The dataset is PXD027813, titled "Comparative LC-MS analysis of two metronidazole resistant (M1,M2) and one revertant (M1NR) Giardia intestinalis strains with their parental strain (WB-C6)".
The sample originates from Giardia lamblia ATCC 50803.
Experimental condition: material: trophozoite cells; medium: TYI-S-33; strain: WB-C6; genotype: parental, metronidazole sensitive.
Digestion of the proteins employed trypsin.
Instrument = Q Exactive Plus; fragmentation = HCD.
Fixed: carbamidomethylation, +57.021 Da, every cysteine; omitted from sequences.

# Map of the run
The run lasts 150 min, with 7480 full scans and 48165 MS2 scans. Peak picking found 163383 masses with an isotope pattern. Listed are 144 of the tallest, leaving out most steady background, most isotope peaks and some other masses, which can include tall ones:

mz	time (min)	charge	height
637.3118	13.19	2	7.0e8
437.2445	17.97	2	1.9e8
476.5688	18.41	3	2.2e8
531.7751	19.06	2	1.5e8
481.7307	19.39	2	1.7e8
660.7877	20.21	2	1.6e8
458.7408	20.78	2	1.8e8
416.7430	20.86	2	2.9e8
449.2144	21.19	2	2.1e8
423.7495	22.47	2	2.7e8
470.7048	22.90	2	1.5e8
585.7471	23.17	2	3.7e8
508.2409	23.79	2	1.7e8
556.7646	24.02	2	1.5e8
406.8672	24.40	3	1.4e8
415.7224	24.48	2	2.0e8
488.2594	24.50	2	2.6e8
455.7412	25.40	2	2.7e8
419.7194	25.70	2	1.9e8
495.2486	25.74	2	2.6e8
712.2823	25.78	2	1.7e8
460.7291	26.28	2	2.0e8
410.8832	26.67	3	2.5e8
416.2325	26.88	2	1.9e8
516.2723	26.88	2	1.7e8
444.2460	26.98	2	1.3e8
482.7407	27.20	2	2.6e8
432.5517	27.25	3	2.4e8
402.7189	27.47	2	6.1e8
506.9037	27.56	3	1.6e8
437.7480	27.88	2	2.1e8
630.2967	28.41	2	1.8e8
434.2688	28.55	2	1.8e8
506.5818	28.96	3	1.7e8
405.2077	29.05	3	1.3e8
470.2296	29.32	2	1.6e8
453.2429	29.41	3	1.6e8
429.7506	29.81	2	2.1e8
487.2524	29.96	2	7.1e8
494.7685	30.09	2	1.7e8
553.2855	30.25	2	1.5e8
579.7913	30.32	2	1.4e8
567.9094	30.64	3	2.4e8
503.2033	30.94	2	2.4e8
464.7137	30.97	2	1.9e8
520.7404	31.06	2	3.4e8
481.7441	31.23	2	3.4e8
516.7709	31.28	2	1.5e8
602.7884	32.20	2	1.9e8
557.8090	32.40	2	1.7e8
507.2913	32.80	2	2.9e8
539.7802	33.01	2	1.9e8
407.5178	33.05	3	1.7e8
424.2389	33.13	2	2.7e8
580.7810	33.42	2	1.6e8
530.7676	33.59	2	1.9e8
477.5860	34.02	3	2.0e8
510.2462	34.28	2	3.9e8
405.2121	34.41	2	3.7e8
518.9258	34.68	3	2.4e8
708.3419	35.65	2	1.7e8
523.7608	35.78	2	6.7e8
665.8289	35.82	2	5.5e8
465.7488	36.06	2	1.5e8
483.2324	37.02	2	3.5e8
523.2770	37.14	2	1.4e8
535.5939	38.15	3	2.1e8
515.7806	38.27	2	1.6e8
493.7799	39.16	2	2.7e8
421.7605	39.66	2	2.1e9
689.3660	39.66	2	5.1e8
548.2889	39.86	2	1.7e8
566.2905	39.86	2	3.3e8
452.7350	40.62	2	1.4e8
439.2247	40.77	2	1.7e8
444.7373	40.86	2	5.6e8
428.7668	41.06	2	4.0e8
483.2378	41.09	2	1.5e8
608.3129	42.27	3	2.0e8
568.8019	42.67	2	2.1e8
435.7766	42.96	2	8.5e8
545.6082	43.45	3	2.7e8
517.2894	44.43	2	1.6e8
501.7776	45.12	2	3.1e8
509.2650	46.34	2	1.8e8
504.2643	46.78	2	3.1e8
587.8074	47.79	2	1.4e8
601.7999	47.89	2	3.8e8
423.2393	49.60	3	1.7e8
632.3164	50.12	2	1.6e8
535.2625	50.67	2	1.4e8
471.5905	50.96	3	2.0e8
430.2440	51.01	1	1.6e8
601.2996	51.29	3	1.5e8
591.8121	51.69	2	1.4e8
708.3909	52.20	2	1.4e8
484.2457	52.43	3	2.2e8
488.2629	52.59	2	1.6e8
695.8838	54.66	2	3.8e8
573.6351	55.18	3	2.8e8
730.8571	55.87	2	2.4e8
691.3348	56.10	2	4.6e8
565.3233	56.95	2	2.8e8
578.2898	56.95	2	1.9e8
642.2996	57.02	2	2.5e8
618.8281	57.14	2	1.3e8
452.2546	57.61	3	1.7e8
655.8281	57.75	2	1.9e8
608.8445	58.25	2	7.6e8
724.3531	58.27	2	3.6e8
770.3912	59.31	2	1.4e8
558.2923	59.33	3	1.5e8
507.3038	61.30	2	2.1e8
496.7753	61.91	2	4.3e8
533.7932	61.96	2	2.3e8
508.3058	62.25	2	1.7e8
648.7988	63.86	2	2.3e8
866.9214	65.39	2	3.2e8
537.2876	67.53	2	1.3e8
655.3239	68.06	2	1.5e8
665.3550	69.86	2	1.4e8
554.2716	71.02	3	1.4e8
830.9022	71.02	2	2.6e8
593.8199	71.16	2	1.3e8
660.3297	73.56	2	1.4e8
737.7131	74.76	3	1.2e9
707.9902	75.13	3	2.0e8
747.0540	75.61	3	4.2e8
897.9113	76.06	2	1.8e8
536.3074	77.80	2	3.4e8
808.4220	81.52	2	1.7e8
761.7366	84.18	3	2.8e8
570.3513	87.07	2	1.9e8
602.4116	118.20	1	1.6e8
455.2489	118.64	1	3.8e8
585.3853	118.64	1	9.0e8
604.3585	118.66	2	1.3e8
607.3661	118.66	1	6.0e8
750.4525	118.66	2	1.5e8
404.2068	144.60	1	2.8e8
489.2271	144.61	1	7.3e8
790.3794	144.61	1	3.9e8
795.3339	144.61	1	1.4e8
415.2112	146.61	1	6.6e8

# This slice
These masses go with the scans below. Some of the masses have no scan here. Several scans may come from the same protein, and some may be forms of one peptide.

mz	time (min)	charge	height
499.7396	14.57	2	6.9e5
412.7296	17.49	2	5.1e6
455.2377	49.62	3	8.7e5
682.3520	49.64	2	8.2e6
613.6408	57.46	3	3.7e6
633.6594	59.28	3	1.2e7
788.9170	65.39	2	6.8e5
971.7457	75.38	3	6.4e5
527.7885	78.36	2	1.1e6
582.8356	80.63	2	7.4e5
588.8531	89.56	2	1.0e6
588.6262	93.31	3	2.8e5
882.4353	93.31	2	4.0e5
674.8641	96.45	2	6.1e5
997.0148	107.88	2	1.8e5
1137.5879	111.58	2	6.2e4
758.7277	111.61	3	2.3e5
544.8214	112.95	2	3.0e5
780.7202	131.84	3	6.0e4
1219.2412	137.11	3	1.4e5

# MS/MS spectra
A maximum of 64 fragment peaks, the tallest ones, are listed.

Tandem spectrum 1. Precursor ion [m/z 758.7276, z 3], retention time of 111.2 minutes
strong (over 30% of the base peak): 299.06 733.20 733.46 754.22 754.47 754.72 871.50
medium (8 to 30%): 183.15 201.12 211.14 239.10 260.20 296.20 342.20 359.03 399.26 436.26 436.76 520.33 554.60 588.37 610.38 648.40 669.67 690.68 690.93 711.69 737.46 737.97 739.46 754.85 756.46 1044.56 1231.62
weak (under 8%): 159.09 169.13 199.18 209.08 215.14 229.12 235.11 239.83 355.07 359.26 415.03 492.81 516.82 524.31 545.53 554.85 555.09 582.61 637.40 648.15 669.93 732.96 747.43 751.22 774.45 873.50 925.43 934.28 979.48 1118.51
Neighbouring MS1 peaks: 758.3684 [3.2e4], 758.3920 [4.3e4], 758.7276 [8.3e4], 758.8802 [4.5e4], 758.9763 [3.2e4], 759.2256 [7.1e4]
Best hit: VANDTLLSDIGSSEPWSQLIK via the M+1 peak
Confidence: 85%
Other candidates: other (15%)
Protein: Giardin subunit alpha-9 (Q4VPP0)
Annotation: 260.20: y2; 588.37: y5; 774.45: y6; 871.50: y7; 436.26: y7²⁺; 159.09: immonium W; 436.76: y7²⁺ M+1

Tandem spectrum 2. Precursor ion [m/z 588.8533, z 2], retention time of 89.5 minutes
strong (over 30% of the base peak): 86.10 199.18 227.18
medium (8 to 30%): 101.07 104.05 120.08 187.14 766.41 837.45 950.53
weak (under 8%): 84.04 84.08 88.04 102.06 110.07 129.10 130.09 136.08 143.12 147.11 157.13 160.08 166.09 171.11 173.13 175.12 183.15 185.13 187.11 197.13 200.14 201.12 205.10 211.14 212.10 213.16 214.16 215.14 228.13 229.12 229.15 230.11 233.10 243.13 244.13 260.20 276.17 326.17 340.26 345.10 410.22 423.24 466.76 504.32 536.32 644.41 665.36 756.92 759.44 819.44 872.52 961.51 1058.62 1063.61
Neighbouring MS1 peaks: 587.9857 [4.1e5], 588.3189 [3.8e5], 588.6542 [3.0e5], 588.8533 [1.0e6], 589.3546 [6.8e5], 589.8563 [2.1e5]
Best hit: LLIATELFTR
Confidence: 99%
Protein: ATP-dependent RNA helicase p54 (GL50803_002098, A8BG41)
Annotation: 175.12: y1; 276.17: y2; 423.24: y3; 536.32: y4; 665.36: y5; 766.41: y6; 837.45: y7; 950.53: y8; 1063.61: y9; 227.18: b2; 340.26: b3; 819.44: y7-H2O; 410.22: y7-H2O²⁺; 466.76: y8-H2O²⁺; 199.18: a2; 157.13: internal-IA-CO; 185.13: internal-IA; 215.14: internal-EL-CO; 243.13: internal-EL; 84.04: immonium E-H2O; 86.10: immonium L/I; 102.06: immonium E; 120.08: immonium F
Looks chimeric with: MTQLTESVIDEVLKR [z=3] - 233.10: b2; 644.41: y5; 759.44: y6; 872.52: y7; 1058.62: y9

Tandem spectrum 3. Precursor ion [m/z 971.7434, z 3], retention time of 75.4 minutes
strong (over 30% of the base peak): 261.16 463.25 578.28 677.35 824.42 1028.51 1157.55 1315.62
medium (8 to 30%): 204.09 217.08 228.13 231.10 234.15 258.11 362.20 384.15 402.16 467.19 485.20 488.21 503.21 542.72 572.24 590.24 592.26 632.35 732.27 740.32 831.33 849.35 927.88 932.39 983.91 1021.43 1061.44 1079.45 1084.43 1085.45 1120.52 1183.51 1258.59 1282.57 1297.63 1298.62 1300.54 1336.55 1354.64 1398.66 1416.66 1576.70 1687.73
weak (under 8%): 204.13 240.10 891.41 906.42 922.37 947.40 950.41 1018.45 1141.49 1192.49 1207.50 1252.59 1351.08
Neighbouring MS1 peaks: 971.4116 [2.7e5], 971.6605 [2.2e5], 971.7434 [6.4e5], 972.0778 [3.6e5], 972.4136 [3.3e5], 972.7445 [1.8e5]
Best hit: not identified

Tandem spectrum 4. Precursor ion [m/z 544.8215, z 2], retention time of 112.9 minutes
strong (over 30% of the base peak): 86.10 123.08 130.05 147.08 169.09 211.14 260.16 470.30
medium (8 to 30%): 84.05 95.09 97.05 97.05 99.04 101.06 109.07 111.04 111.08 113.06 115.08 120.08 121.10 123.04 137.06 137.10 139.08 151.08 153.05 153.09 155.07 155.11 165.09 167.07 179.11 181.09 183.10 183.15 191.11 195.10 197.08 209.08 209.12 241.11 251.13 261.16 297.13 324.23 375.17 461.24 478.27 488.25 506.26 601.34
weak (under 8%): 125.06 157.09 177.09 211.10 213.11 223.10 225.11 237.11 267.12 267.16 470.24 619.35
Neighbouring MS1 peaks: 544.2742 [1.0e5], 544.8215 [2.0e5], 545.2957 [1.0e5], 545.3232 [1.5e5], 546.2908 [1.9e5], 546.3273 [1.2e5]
Best hit: TGSFLIPILQ
Confidence: 75%
Other candidates: other (25%)
Protein: ATP-dependent RNA helicase p54 (GL50803_002098, A8BG41), if the peptide is right
Annotation: 147.08: y1; 260.16: y2; 470.30: y4; 506.26: b5; 619.35: b6; 130.05: y1-NH3; 375.17: b4-H2O; 488.25: b5-H2O; 601.34: b6-H2O; 478.27: a5; 324.23: internal-LIP; 84.05: immonium Q-NH3; 86.10: immonium L/I; 120.08: immonium F

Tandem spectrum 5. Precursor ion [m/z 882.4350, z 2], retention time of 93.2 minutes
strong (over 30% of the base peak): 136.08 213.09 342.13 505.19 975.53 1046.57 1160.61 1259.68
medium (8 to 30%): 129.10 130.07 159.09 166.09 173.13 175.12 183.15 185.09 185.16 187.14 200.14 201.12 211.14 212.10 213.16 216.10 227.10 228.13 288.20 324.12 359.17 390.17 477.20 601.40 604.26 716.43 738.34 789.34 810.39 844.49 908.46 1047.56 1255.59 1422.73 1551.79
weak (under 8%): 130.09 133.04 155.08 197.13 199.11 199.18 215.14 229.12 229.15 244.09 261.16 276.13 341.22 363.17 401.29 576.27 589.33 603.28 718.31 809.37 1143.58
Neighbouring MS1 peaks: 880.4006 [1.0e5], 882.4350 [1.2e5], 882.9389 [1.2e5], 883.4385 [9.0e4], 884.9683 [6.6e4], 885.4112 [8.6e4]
Best hit: DPEYVNAMQDSLLLR
Confidence: 99%
Protein: ATP-dependent RNA helicase p54 (GL50803_002098, A8BG41)
Annotation: 175.12: y1; 288.20: y2; 401.29: y3; 601.40: y5; 716.43: y6; 844.49: y7; 975.53: y8; 1046.57: y9; 1160.61: y10; 1259.68: y11; 1422.73: y12; 1551.79: y13; 213.09: b2; 342.13: b3; 505.19: b4; 604.26: b5; 718.31: b6; 789.34: b7; 1143.58: y10-NH3; 324.12: b3-H2O; 185.09: a2; 477.20: a4; 173.13: internal-SL-CO; 199.11: internal-PE-CO; 201.12: internal-SL; 216.10: internal-QD-CO; 227.10: internal-PE; 244.09: internal-QD; 390.17: internal-PEY; 136.08: immonium Y

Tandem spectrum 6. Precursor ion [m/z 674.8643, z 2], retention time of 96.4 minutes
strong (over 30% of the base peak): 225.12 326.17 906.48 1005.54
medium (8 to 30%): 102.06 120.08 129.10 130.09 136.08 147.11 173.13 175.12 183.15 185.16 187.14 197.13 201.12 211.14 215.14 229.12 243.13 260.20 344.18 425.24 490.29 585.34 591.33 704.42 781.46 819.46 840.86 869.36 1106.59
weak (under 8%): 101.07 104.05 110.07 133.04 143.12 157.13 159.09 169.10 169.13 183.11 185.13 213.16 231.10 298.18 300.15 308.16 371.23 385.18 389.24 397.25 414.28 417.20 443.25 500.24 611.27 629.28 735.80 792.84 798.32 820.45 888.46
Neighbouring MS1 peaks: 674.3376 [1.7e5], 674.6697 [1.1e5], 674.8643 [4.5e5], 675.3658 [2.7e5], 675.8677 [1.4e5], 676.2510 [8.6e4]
Best hit: [+42.0106]-SLTVSDLTTELK
Confidence: 99%
Protein: Giardin subunit alpha-9 (Q4VPP0)
Annotation: 147.11: y1; 260.20: y2; 389.24: y3; 490.29: y4; 591.33: y5; 704.42: y6; 906.48: y8; 1005.54: y9; 1106.59: y10; 243.13: b2; 344.18: b3; 443.25: b4; 129.10: y1-H2O; 130.09: y1-NH3; 371.23: y3-H2O; 888.46: y8-H2O; 225.12: b2-H2O; 326.17: b3-H2O; 425.24: b4-H2O; 102.06: a1; 215.14: a2; 173.13: internal-TV-CO; 183.11: internal-TV-H2O; 201.12: internal-TV; 229.12: internal-DL; 231.10: internal-TE; 417.20: internal-SDLT

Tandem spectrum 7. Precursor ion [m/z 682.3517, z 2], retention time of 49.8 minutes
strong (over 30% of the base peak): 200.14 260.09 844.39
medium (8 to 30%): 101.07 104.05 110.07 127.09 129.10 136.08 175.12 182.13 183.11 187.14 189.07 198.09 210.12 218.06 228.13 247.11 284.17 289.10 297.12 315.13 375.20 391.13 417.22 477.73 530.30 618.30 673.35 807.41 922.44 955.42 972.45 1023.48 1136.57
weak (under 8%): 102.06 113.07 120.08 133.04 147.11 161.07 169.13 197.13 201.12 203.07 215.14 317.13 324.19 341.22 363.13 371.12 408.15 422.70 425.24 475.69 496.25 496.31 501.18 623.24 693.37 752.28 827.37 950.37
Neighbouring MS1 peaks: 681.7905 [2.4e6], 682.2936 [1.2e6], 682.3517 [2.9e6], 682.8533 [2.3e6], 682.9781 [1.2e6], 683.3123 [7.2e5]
Best hit: QVLTDNYINQR
Confidence: 99%
Protein: Pyruvate kinase (GL50803_0017143, A8B498)
Annotation: 175.12: y1; 417.22: y3; 530.30: y4; 693.37: y5; 807.41: y6; 922.44: y7; 1023.48: y8; 1136.57: y9; 228.13: b2; 341.22: b3; 210.12: b2-H2O; 324.19: b3-NH3; 425.24: b4-NH3; 101.07: a1; 200.14: a2; 673.35: p-H2O²⁺; 136.08: immonium Y

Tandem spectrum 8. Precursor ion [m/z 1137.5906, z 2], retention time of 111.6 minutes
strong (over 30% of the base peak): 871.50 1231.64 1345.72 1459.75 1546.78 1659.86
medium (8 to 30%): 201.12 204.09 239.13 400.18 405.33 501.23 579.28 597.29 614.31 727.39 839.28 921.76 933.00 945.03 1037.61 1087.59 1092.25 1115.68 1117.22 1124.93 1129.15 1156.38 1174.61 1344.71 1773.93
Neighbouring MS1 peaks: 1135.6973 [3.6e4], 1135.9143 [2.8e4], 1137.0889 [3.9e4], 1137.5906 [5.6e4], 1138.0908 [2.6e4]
Best hit: VANDTLLSDIGSSEPWSQLIK via the M+1 peak
Confidence: 99%
Protein: Giardin subunit alpha-9 (Q4VPP0)
Annotation: 871.50: y7; 1087.59: y9; 1174.61: y10; 1231.64: y11; 1344.71: y12; 1459.75: y13; 1546.78: y14; 1659.86: y15; 400.18: b4; 501.23: b5; 614.31: b6; 727.39: b7; 597.29: b6-NH3; 201.12: internal-LS

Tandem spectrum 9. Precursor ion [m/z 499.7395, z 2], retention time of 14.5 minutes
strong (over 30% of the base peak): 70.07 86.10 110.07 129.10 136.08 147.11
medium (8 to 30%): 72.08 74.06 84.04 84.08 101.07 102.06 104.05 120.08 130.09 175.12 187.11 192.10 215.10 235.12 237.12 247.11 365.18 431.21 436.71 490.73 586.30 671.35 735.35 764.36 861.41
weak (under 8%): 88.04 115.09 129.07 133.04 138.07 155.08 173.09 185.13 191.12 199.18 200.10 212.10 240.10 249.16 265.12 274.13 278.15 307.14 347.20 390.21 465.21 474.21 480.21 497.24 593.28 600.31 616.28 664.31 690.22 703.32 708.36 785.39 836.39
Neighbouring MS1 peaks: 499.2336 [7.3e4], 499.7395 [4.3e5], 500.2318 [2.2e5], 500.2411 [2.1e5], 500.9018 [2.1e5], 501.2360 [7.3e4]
Best hit: HPGNIDSMK
Confidence: 99%
Protein: Pyruvate kinase (GL50803_0017143, A8B498)
Annotation: 147.11: y1; 278.15: y2; 365.18: y3; 480.21: y4; 764.36: y7; 861.41: y8; 431.21: y8²⁺; 235.12: b2; 129.10: y1-H2O; 130.09: y1-NH3; 274.13: b3-H2O; 616.28: b6-H2O; 703.32: b7-H2O; 490.73: p-H2O²⁺; 155.08: internal-PG; 497.24: internal-PGNID; 70.07: immonium P; 84.08: immonium K-NH3; 86.10: immonium L/I; 88.04: immonium D; 104.05: immonium M; 110.07: immonium H

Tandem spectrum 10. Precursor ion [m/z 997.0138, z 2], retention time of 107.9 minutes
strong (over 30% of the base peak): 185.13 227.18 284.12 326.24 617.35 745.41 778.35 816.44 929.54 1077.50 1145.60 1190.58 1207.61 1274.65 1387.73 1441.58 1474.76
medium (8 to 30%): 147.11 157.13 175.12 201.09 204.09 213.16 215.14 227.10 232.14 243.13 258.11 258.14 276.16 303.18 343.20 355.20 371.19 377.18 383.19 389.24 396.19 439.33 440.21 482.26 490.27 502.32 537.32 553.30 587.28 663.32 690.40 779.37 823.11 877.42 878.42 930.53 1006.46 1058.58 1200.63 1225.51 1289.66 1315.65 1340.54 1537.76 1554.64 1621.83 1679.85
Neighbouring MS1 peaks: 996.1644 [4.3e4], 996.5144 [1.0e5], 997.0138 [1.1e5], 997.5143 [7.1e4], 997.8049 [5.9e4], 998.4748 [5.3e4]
Best hit: unassigned

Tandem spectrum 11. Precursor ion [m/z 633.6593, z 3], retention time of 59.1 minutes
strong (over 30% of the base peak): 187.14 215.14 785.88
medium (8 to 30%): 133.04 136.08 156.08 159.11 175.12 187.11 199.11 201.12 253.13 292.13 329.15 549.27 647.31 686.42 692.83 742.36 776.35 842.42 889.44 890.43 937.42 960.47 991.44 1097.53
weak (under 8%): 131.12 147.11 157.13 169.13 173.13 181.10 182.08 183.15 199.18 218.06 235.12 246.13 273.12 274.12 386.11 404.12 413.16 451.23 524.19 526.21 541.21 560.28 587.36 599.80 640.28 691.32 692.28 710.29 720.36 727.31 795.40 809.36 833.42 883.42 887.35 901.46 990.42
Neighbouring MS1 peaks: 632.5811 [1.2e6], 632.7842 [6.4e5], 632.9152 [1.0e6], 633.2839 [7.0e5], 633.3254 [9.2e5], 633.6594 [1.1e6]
Best hit: TLISVADTHALESGQAER via the M+1 peak
Confidence: 99%
Protein: Pyruvate kinase (GL50803_0017143, A8B498)
Annotation: 175.12: y1; 560.28: y5; 647.31: y6; 776.35: y7; 889.44: y8; 960.47: y9; 1097.53: y10; 549.27: y10²⁺; 599.80: y11²⁺; 692.83: y13²⁺; 742.36: y14²⁺; 785.88: y15²⁺; 842.42: y16²⁺; 215.14: b2; 833.42: y16-H2O²⁺; 187.14: a2; 159.11: internal-SV-CO; 173.13: internal-IS-CO; 187.11: internal-SV; 201.12: internal-IS; 273.12: internal-SGQ; 451.23: internal-HALE

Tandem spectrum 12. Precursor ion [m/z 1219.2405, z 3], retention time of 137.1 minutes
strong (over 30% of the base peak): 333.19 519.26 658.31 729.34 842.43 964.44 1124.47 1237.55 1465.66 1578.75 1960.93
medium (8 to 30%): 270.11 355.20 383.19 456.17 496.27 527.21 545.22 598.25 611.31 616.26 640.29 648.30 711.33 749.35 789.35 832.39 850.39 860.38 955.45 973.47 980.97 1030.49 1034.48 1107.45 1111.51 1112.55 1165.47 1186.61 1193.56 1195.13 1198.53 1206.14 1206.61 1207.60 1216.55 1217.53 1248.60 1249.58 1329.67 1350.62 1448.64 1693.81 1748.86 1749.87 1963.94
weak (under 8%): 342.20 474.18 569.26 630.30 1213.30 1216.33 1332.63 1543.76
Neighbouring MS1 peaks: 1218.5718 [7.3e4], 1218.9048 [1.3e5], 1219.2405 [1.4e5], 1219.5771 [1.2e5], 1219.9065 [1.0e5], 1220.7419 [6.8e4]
Best hit: AISEDAAALMGYLESGNPDGLIDLLCNTTEGEWK via the M+2 peak
Confidence: 99%
Protein: Giardin subunit alpha-9 (Q4VPP0)
Annotation: 333.19: y2; 519.26: y4; 648.30: y5; 749.35: y6; 850.39: y7; 964.44: y8; 1124.47: y9; 1237.55: y10; 1465.66: y12; 1578.75: y13; 1748.86: y15; 1960.93: y17; 980.97: y17²⁺; 658.31: b7; 729.34: b8; 842.43: b9; 973.47: b10; 1030.49: b11; 1193.56: b12; 832.39: y7-H2O; 1107.45: y9-NH3; 1332.63: y11-H2O; 1448.64: y12-NH3; 383.19: b4-H2O; 569.26: b6-H2O; 640.29: b7-H2O; 711.33: b8-H2O; 955.45: b10-H2O; 270.11: internal-PDG; 342.20: internal-LID; 496.27: internal-PDGLI; 1749.87: y15 M+1

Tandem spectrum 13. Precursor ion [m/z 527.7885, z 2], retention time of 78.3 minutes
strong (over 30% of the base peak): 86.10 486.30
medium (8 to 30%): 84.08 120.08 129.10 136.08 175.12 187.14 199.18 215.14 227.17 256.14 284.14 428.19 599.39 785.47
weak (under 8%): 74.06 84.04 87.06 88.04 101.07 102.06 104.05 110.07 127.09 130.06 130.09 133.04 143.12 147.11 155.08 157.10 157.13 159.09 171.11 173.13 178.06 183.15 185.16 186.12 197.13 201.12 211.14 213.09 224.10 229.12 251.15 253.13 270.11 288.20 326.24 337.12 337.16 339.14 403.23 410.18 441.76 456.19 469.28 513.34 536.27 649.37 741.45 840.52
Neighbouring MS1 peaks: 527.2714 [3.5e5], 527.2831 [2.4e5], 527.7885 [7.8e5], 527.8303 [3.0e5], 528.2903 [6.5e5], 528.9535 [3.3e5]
Best hit: DGPWIPTLR
Confidence: 99%
Protein: MCT-1 protein-like protein (GL50803_0013897, A0A644FB72)
Annotation: 175.12: y1; 288.20: y2; 486.30: y4; 599.39: y5; 785.47: y6; 441.76: y7²⁺; 270.11: b3; 456.19: b4; 469.28: y4-NH3; 88.04: a1; 428.19: a4; 127.09: internal-GP-CO; 155.08: internal-GP; 183.15: internal-IP-CO; 187.14: internal-TL-CO; 197.13: internal-TL-H2O; 211.14: internal-IP; 215.14: internal-TL; 256.14: internal-PW-CO; 284.14: internal-PW; 74.06: immonium T; 86.10: immonium L/I; 159.09: immonium W

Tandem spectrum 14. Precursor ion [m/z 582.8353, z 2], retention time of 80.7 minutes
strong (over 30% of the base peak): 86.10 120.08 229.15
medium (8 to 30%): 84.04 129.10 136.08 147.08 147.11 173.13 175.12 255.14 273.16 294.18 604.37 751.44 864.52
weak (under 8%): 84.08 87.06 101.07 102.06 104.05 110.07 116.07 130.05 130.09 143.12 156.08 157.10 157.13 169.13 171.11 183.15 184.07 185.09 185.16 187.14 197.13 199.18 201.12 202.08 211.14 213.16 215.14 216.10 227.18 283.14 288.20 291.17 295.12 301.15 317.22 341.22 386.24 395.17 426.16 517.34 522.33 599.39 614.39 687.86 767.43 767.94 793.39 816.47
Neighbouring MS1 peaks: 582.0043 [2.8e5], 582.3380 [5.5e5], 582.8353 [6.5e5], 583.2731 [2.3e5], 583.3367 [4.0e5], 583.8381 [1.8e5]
Best hit: GSGVLFSSLGLK
Confidence: 99%
Protein: ATP-dependent RNA helicase p54 (GL50803_002098, A8BG41)
Annotation: 147.11: y1; 317.22: y3; 517.34: y5; 604.37: y6; 751.44: y7; 864.52: y8; 202.08: b3; 301.15: b4; 129.10: y1-H2O; 130.09: y1-NH3; 184.07: b3-H2O; 283.14: b4-H2O; 273.16: a4; 143.12: internal-LG-CO; 157.10: internal-GV; 171.11: internal-LG; 173.13: internal-SL-CO; 185.16: internal-VL-CO; 201.12: internal-SL; 213.16: internal-VL; 84.08: immonium K-NH3; 86.10: immonium L/I; 120.08: immonium F

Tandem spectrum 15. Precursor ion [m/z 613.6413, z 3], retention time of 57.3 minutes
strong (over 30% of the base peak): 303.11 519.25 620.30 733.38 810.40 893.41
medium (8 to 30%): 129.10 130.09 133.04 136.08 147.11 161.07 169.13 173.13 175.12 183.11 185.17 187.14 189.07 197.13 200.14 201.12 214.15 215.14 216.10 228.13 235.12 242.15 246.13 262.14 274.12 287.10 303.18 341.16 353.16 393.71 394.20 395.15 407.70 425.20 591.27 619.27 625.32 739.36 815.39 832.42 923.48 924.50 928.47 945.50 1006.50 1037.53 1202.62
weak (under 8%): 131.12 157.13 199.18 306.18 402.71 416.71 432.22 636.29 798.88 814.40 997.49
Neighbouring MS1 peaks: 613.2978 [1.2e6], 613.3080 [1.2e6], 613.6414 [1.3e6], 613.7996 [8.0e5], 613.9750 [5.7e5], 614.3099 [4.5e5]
Best hit: QLPHCPVLCITSEQR via the M+1 peak
Confidence: 99%
Protein: Pyruvate kinase (GL50803_0017143, A8B498)
Annotation: 175.12: y1; 303.18: y2; 432.22: y3; 519.25: y4; 620.30: y5; 733.38: y6; 893.41: y7; 1006.50: y8; 1202.62: y10; 798.88: y13²⁺; 242.15: b2; 636.29: b5; 832.42: b7; 416.71: b7²⁺; 945.50: b8; 619.27: b5-NH3; 814.40: b7-H2O; 815.39: b7-NH3; 407.70: b7-H2O²⁺; 928.47: b8-NH3; 214.15: a2; 169.13: internal-PV-CO; 187.14: internal-IT-CO; 197.13: internal-PV; 215.14: internal-IT; 235.12: internal-PH; 246.13: internal-LC-CO; 274.12: internal-LC; 395.15: internal-PHC; 591.27: internal-PHCPV; 133.04: immonium C(cam)

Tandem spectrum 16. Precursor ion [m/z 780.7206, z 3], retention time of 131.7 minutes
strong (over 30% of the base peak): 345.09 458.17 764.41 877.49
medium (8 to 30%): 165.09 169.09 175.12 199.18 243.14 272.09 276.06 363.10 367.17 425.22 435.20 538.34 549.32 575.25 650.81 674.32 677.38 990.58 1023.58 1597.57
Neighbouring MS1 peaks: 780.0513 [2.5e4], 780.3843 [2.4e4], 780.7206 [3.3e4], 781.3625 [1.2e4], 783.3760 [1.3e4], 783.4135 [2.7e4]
Best hit: DCSIVVLDEADMLLSQNFIR via the M+2 peak
Confidence: 99%
Protein: ATP-dependent RNA helicase p54 (GL50803_002098, A8BG41)
Annotation: 175.12: y1; 549.32: y4; 677.38: y5; 764.41: y6; 877.49: y7; 990.58: y8; 276.06: b2; 363.10: b3; 575.25: b5; 674.32: b6; 345.09: b3-H2O; 458.17: b4-H2O

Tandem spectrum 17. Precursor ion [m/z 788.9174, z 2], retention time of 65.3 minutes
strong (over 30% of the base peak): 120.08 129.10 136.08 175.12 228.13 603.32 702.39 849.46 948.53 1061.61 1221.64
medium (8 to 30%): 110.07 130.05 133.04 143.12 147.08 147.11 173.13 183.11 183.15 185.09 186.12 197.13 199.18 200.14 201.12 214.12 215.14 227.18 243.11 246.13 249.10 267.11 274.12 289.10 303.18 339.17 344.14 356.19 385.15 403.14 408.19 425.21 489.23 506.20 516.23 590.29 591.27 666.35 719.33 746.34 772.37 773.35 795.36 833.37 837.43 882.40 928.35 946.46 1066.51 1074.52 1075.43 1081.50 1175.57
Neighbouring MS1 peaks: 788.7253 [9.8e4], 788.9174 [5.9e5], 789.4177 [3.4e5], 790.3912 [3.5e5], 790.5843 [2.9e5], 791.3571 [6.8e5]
Best hit: INQCIVFVNSVQR
Confidence: 99%
Protein: ATP-dependent RNA helicase p54 (GL50803_002098, A8BG41)
Annotation: 175.12: y1; 303.18: y2; 603.32: y5; 702.39: y6; 849.46: y7; 948.53: y8; 1061.61: y9; 1221.64: y10; 228.13: b2; 356.19: b3; 516.23: b4; 666.35: y11-H2O²⁺; 339.17: b3-NH3; 200.14: a2; 186.12: internal-VN-CO; 214.12: internal-VN; 243.11: internal-NQ; 246.13: internal-CI-CO; 274.12: internal-CI; 289.10: internal-QC; 403.14: internal-NQC; 120.08: immonium F; 133.04: immonium C(cam)

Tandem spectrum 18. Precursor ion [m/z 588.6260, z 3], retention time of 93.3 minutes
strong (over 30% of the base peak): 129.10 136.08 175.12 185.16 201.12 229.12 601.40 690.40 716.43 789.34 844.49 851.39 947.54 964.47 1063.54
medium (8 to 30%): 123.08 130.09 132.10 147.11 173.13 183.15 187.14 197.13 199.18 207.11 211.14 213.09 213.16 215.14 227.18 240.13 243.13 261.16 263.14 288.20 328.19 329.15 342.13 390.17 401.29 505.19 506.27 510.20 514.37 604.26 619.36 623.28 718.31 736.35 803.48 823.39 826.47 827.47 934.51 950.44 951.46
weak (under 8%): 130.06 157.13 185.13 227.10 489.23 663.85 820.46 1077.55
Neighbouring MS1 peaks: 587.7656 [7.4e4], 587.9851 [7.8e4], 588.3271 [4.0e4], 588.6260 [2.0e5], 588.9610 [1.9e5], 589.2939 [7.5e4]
Same neutral mass as scan 5, at another charge and at about the same time. Shared peaks include scan 5's b6, b7, y1, y2, y3, y5, y6 and y7.
Best hit: DPEYVNAMQDSLLLR
Confidence: 99%
Protein: ATP-dependent RNA helicase p54 (GL50803_002098, A8BG41)
Annotation: 175.12: y1; 288.20: y2; 401.29: y3; 514.37: y4; 601.40: y5; 716.43: y6; 844.49: y7; 213.09: b2; 342.13: b3; 505.19: b4; 604.26: b5; 718.31: b6; 789.34: b7; 826.47: y7-H2O; 827.47: y7-NH3; 390.17: internal-PEY; 489.23: internal-PEYV; 136.08: immonium Y

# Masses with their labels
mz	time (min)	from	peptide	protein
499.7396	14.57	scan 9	HPGNIDSMK	Pyruvate kinase (A8B498)
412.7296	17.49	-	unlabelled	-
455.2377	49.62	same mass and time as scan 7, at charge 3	QVLTDNYINQR	Pyruvate kinase (A8B498)
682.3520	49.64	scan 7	QVLTDNYINQR	Pyruvate kinase (A8B498)
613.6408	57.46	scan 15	QLPHCPVLCITSEQR via the M+1 peak	Pyruvate kinase (A8B498)
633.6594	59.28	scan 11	TLISVADTHALESGQAER via the M+1 peak	Pyruvate kinase (A8B498)
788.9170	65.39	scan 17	INQCIVFVNSVQR	ATP-dependent RNA helicase p54 (A8BG41)
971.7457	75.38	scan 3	unlabelled	-
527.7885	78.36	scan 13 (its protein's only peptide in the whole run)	DGPWIPTLR	MCT-1 protein-like protein (A0A644FB72) (rests on one peptide)
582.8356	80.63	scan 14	GSGVLFSSLGLK	ATP-dependent RNA helicase p54 (A8BG41)
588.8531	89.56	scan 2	LLIATELFTR	ATP-dependent RNA helicase p54 (A8BG41)
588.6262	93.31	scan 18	DPEYVNAMQDSLLLR	ATP-dependent RNA helicase p54 (A8BG41)
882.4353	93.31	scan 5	DPEYVNAMQDSLLLR	ATP-dependent RNA helicase p54 (A8BG41)
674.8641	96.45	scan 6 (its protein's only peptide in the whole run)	[+42.0106]-SLTVSDLTTELK	Giardin subunit alpha-9 (Q4VPP0) (rests on one peptide)
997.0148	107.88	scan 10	unlabelled	-
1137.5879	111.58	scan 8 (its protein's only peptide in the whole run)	VANDTLLSDIGSSEPWSQLIK via the M+1 peak	Giardin subunit alpha-9 (Q4VPP0) (rests on one peptide)
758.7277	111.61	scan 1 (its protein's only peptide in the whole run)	VANDTLLSDIGSSEPWSQLIK via the M+1 peak	Giardin subunit alpha-9 (Q4VPP0) (rests on one peptide)
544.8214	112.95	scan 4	TGSFLIPILQ (uncertain)	ATP-dependent RNA helicase p54 (A8BG41), if the peptide is right
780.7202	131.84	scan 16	DCSIVVLDEADMLLSQNFIR via the M+2 peak	ATP-dependent RNA helicase p54 (A8BG41)
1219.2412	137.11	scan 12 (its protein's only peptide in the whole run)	AISEDAAALMGYLESGNPDGLIDLLCNTTEGEWK via the M+2 peak	Giardin subunit alpha-9 (Q4VPP0) (rests on one peptide)

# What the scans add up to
- Scans 1, 6, 8 and 12: 3 peptides of Giardin subunit alpha-9 (Q4VPP0). These scans cover residues 2-13, 122-142 and 154-187 of its 301 residues.
- Scans 2, 5, 14, 16, 17 and 18: 5 peptides of ATP-dependent RNA helicase p54 (GL50803_002098, A8BG41). These scans cover residues 18-29, 166-185, 222-236, 264-276 and 318-327 of its 430 residues. Scan 4 may belong here too.
- Scans 7, 9, 11 and 15: 4 peptides of Pyruvate kinase (GL50803_0017143, A8B498). These scans cover residues 387-397, 440-454 and 470-496 of its 553 residues.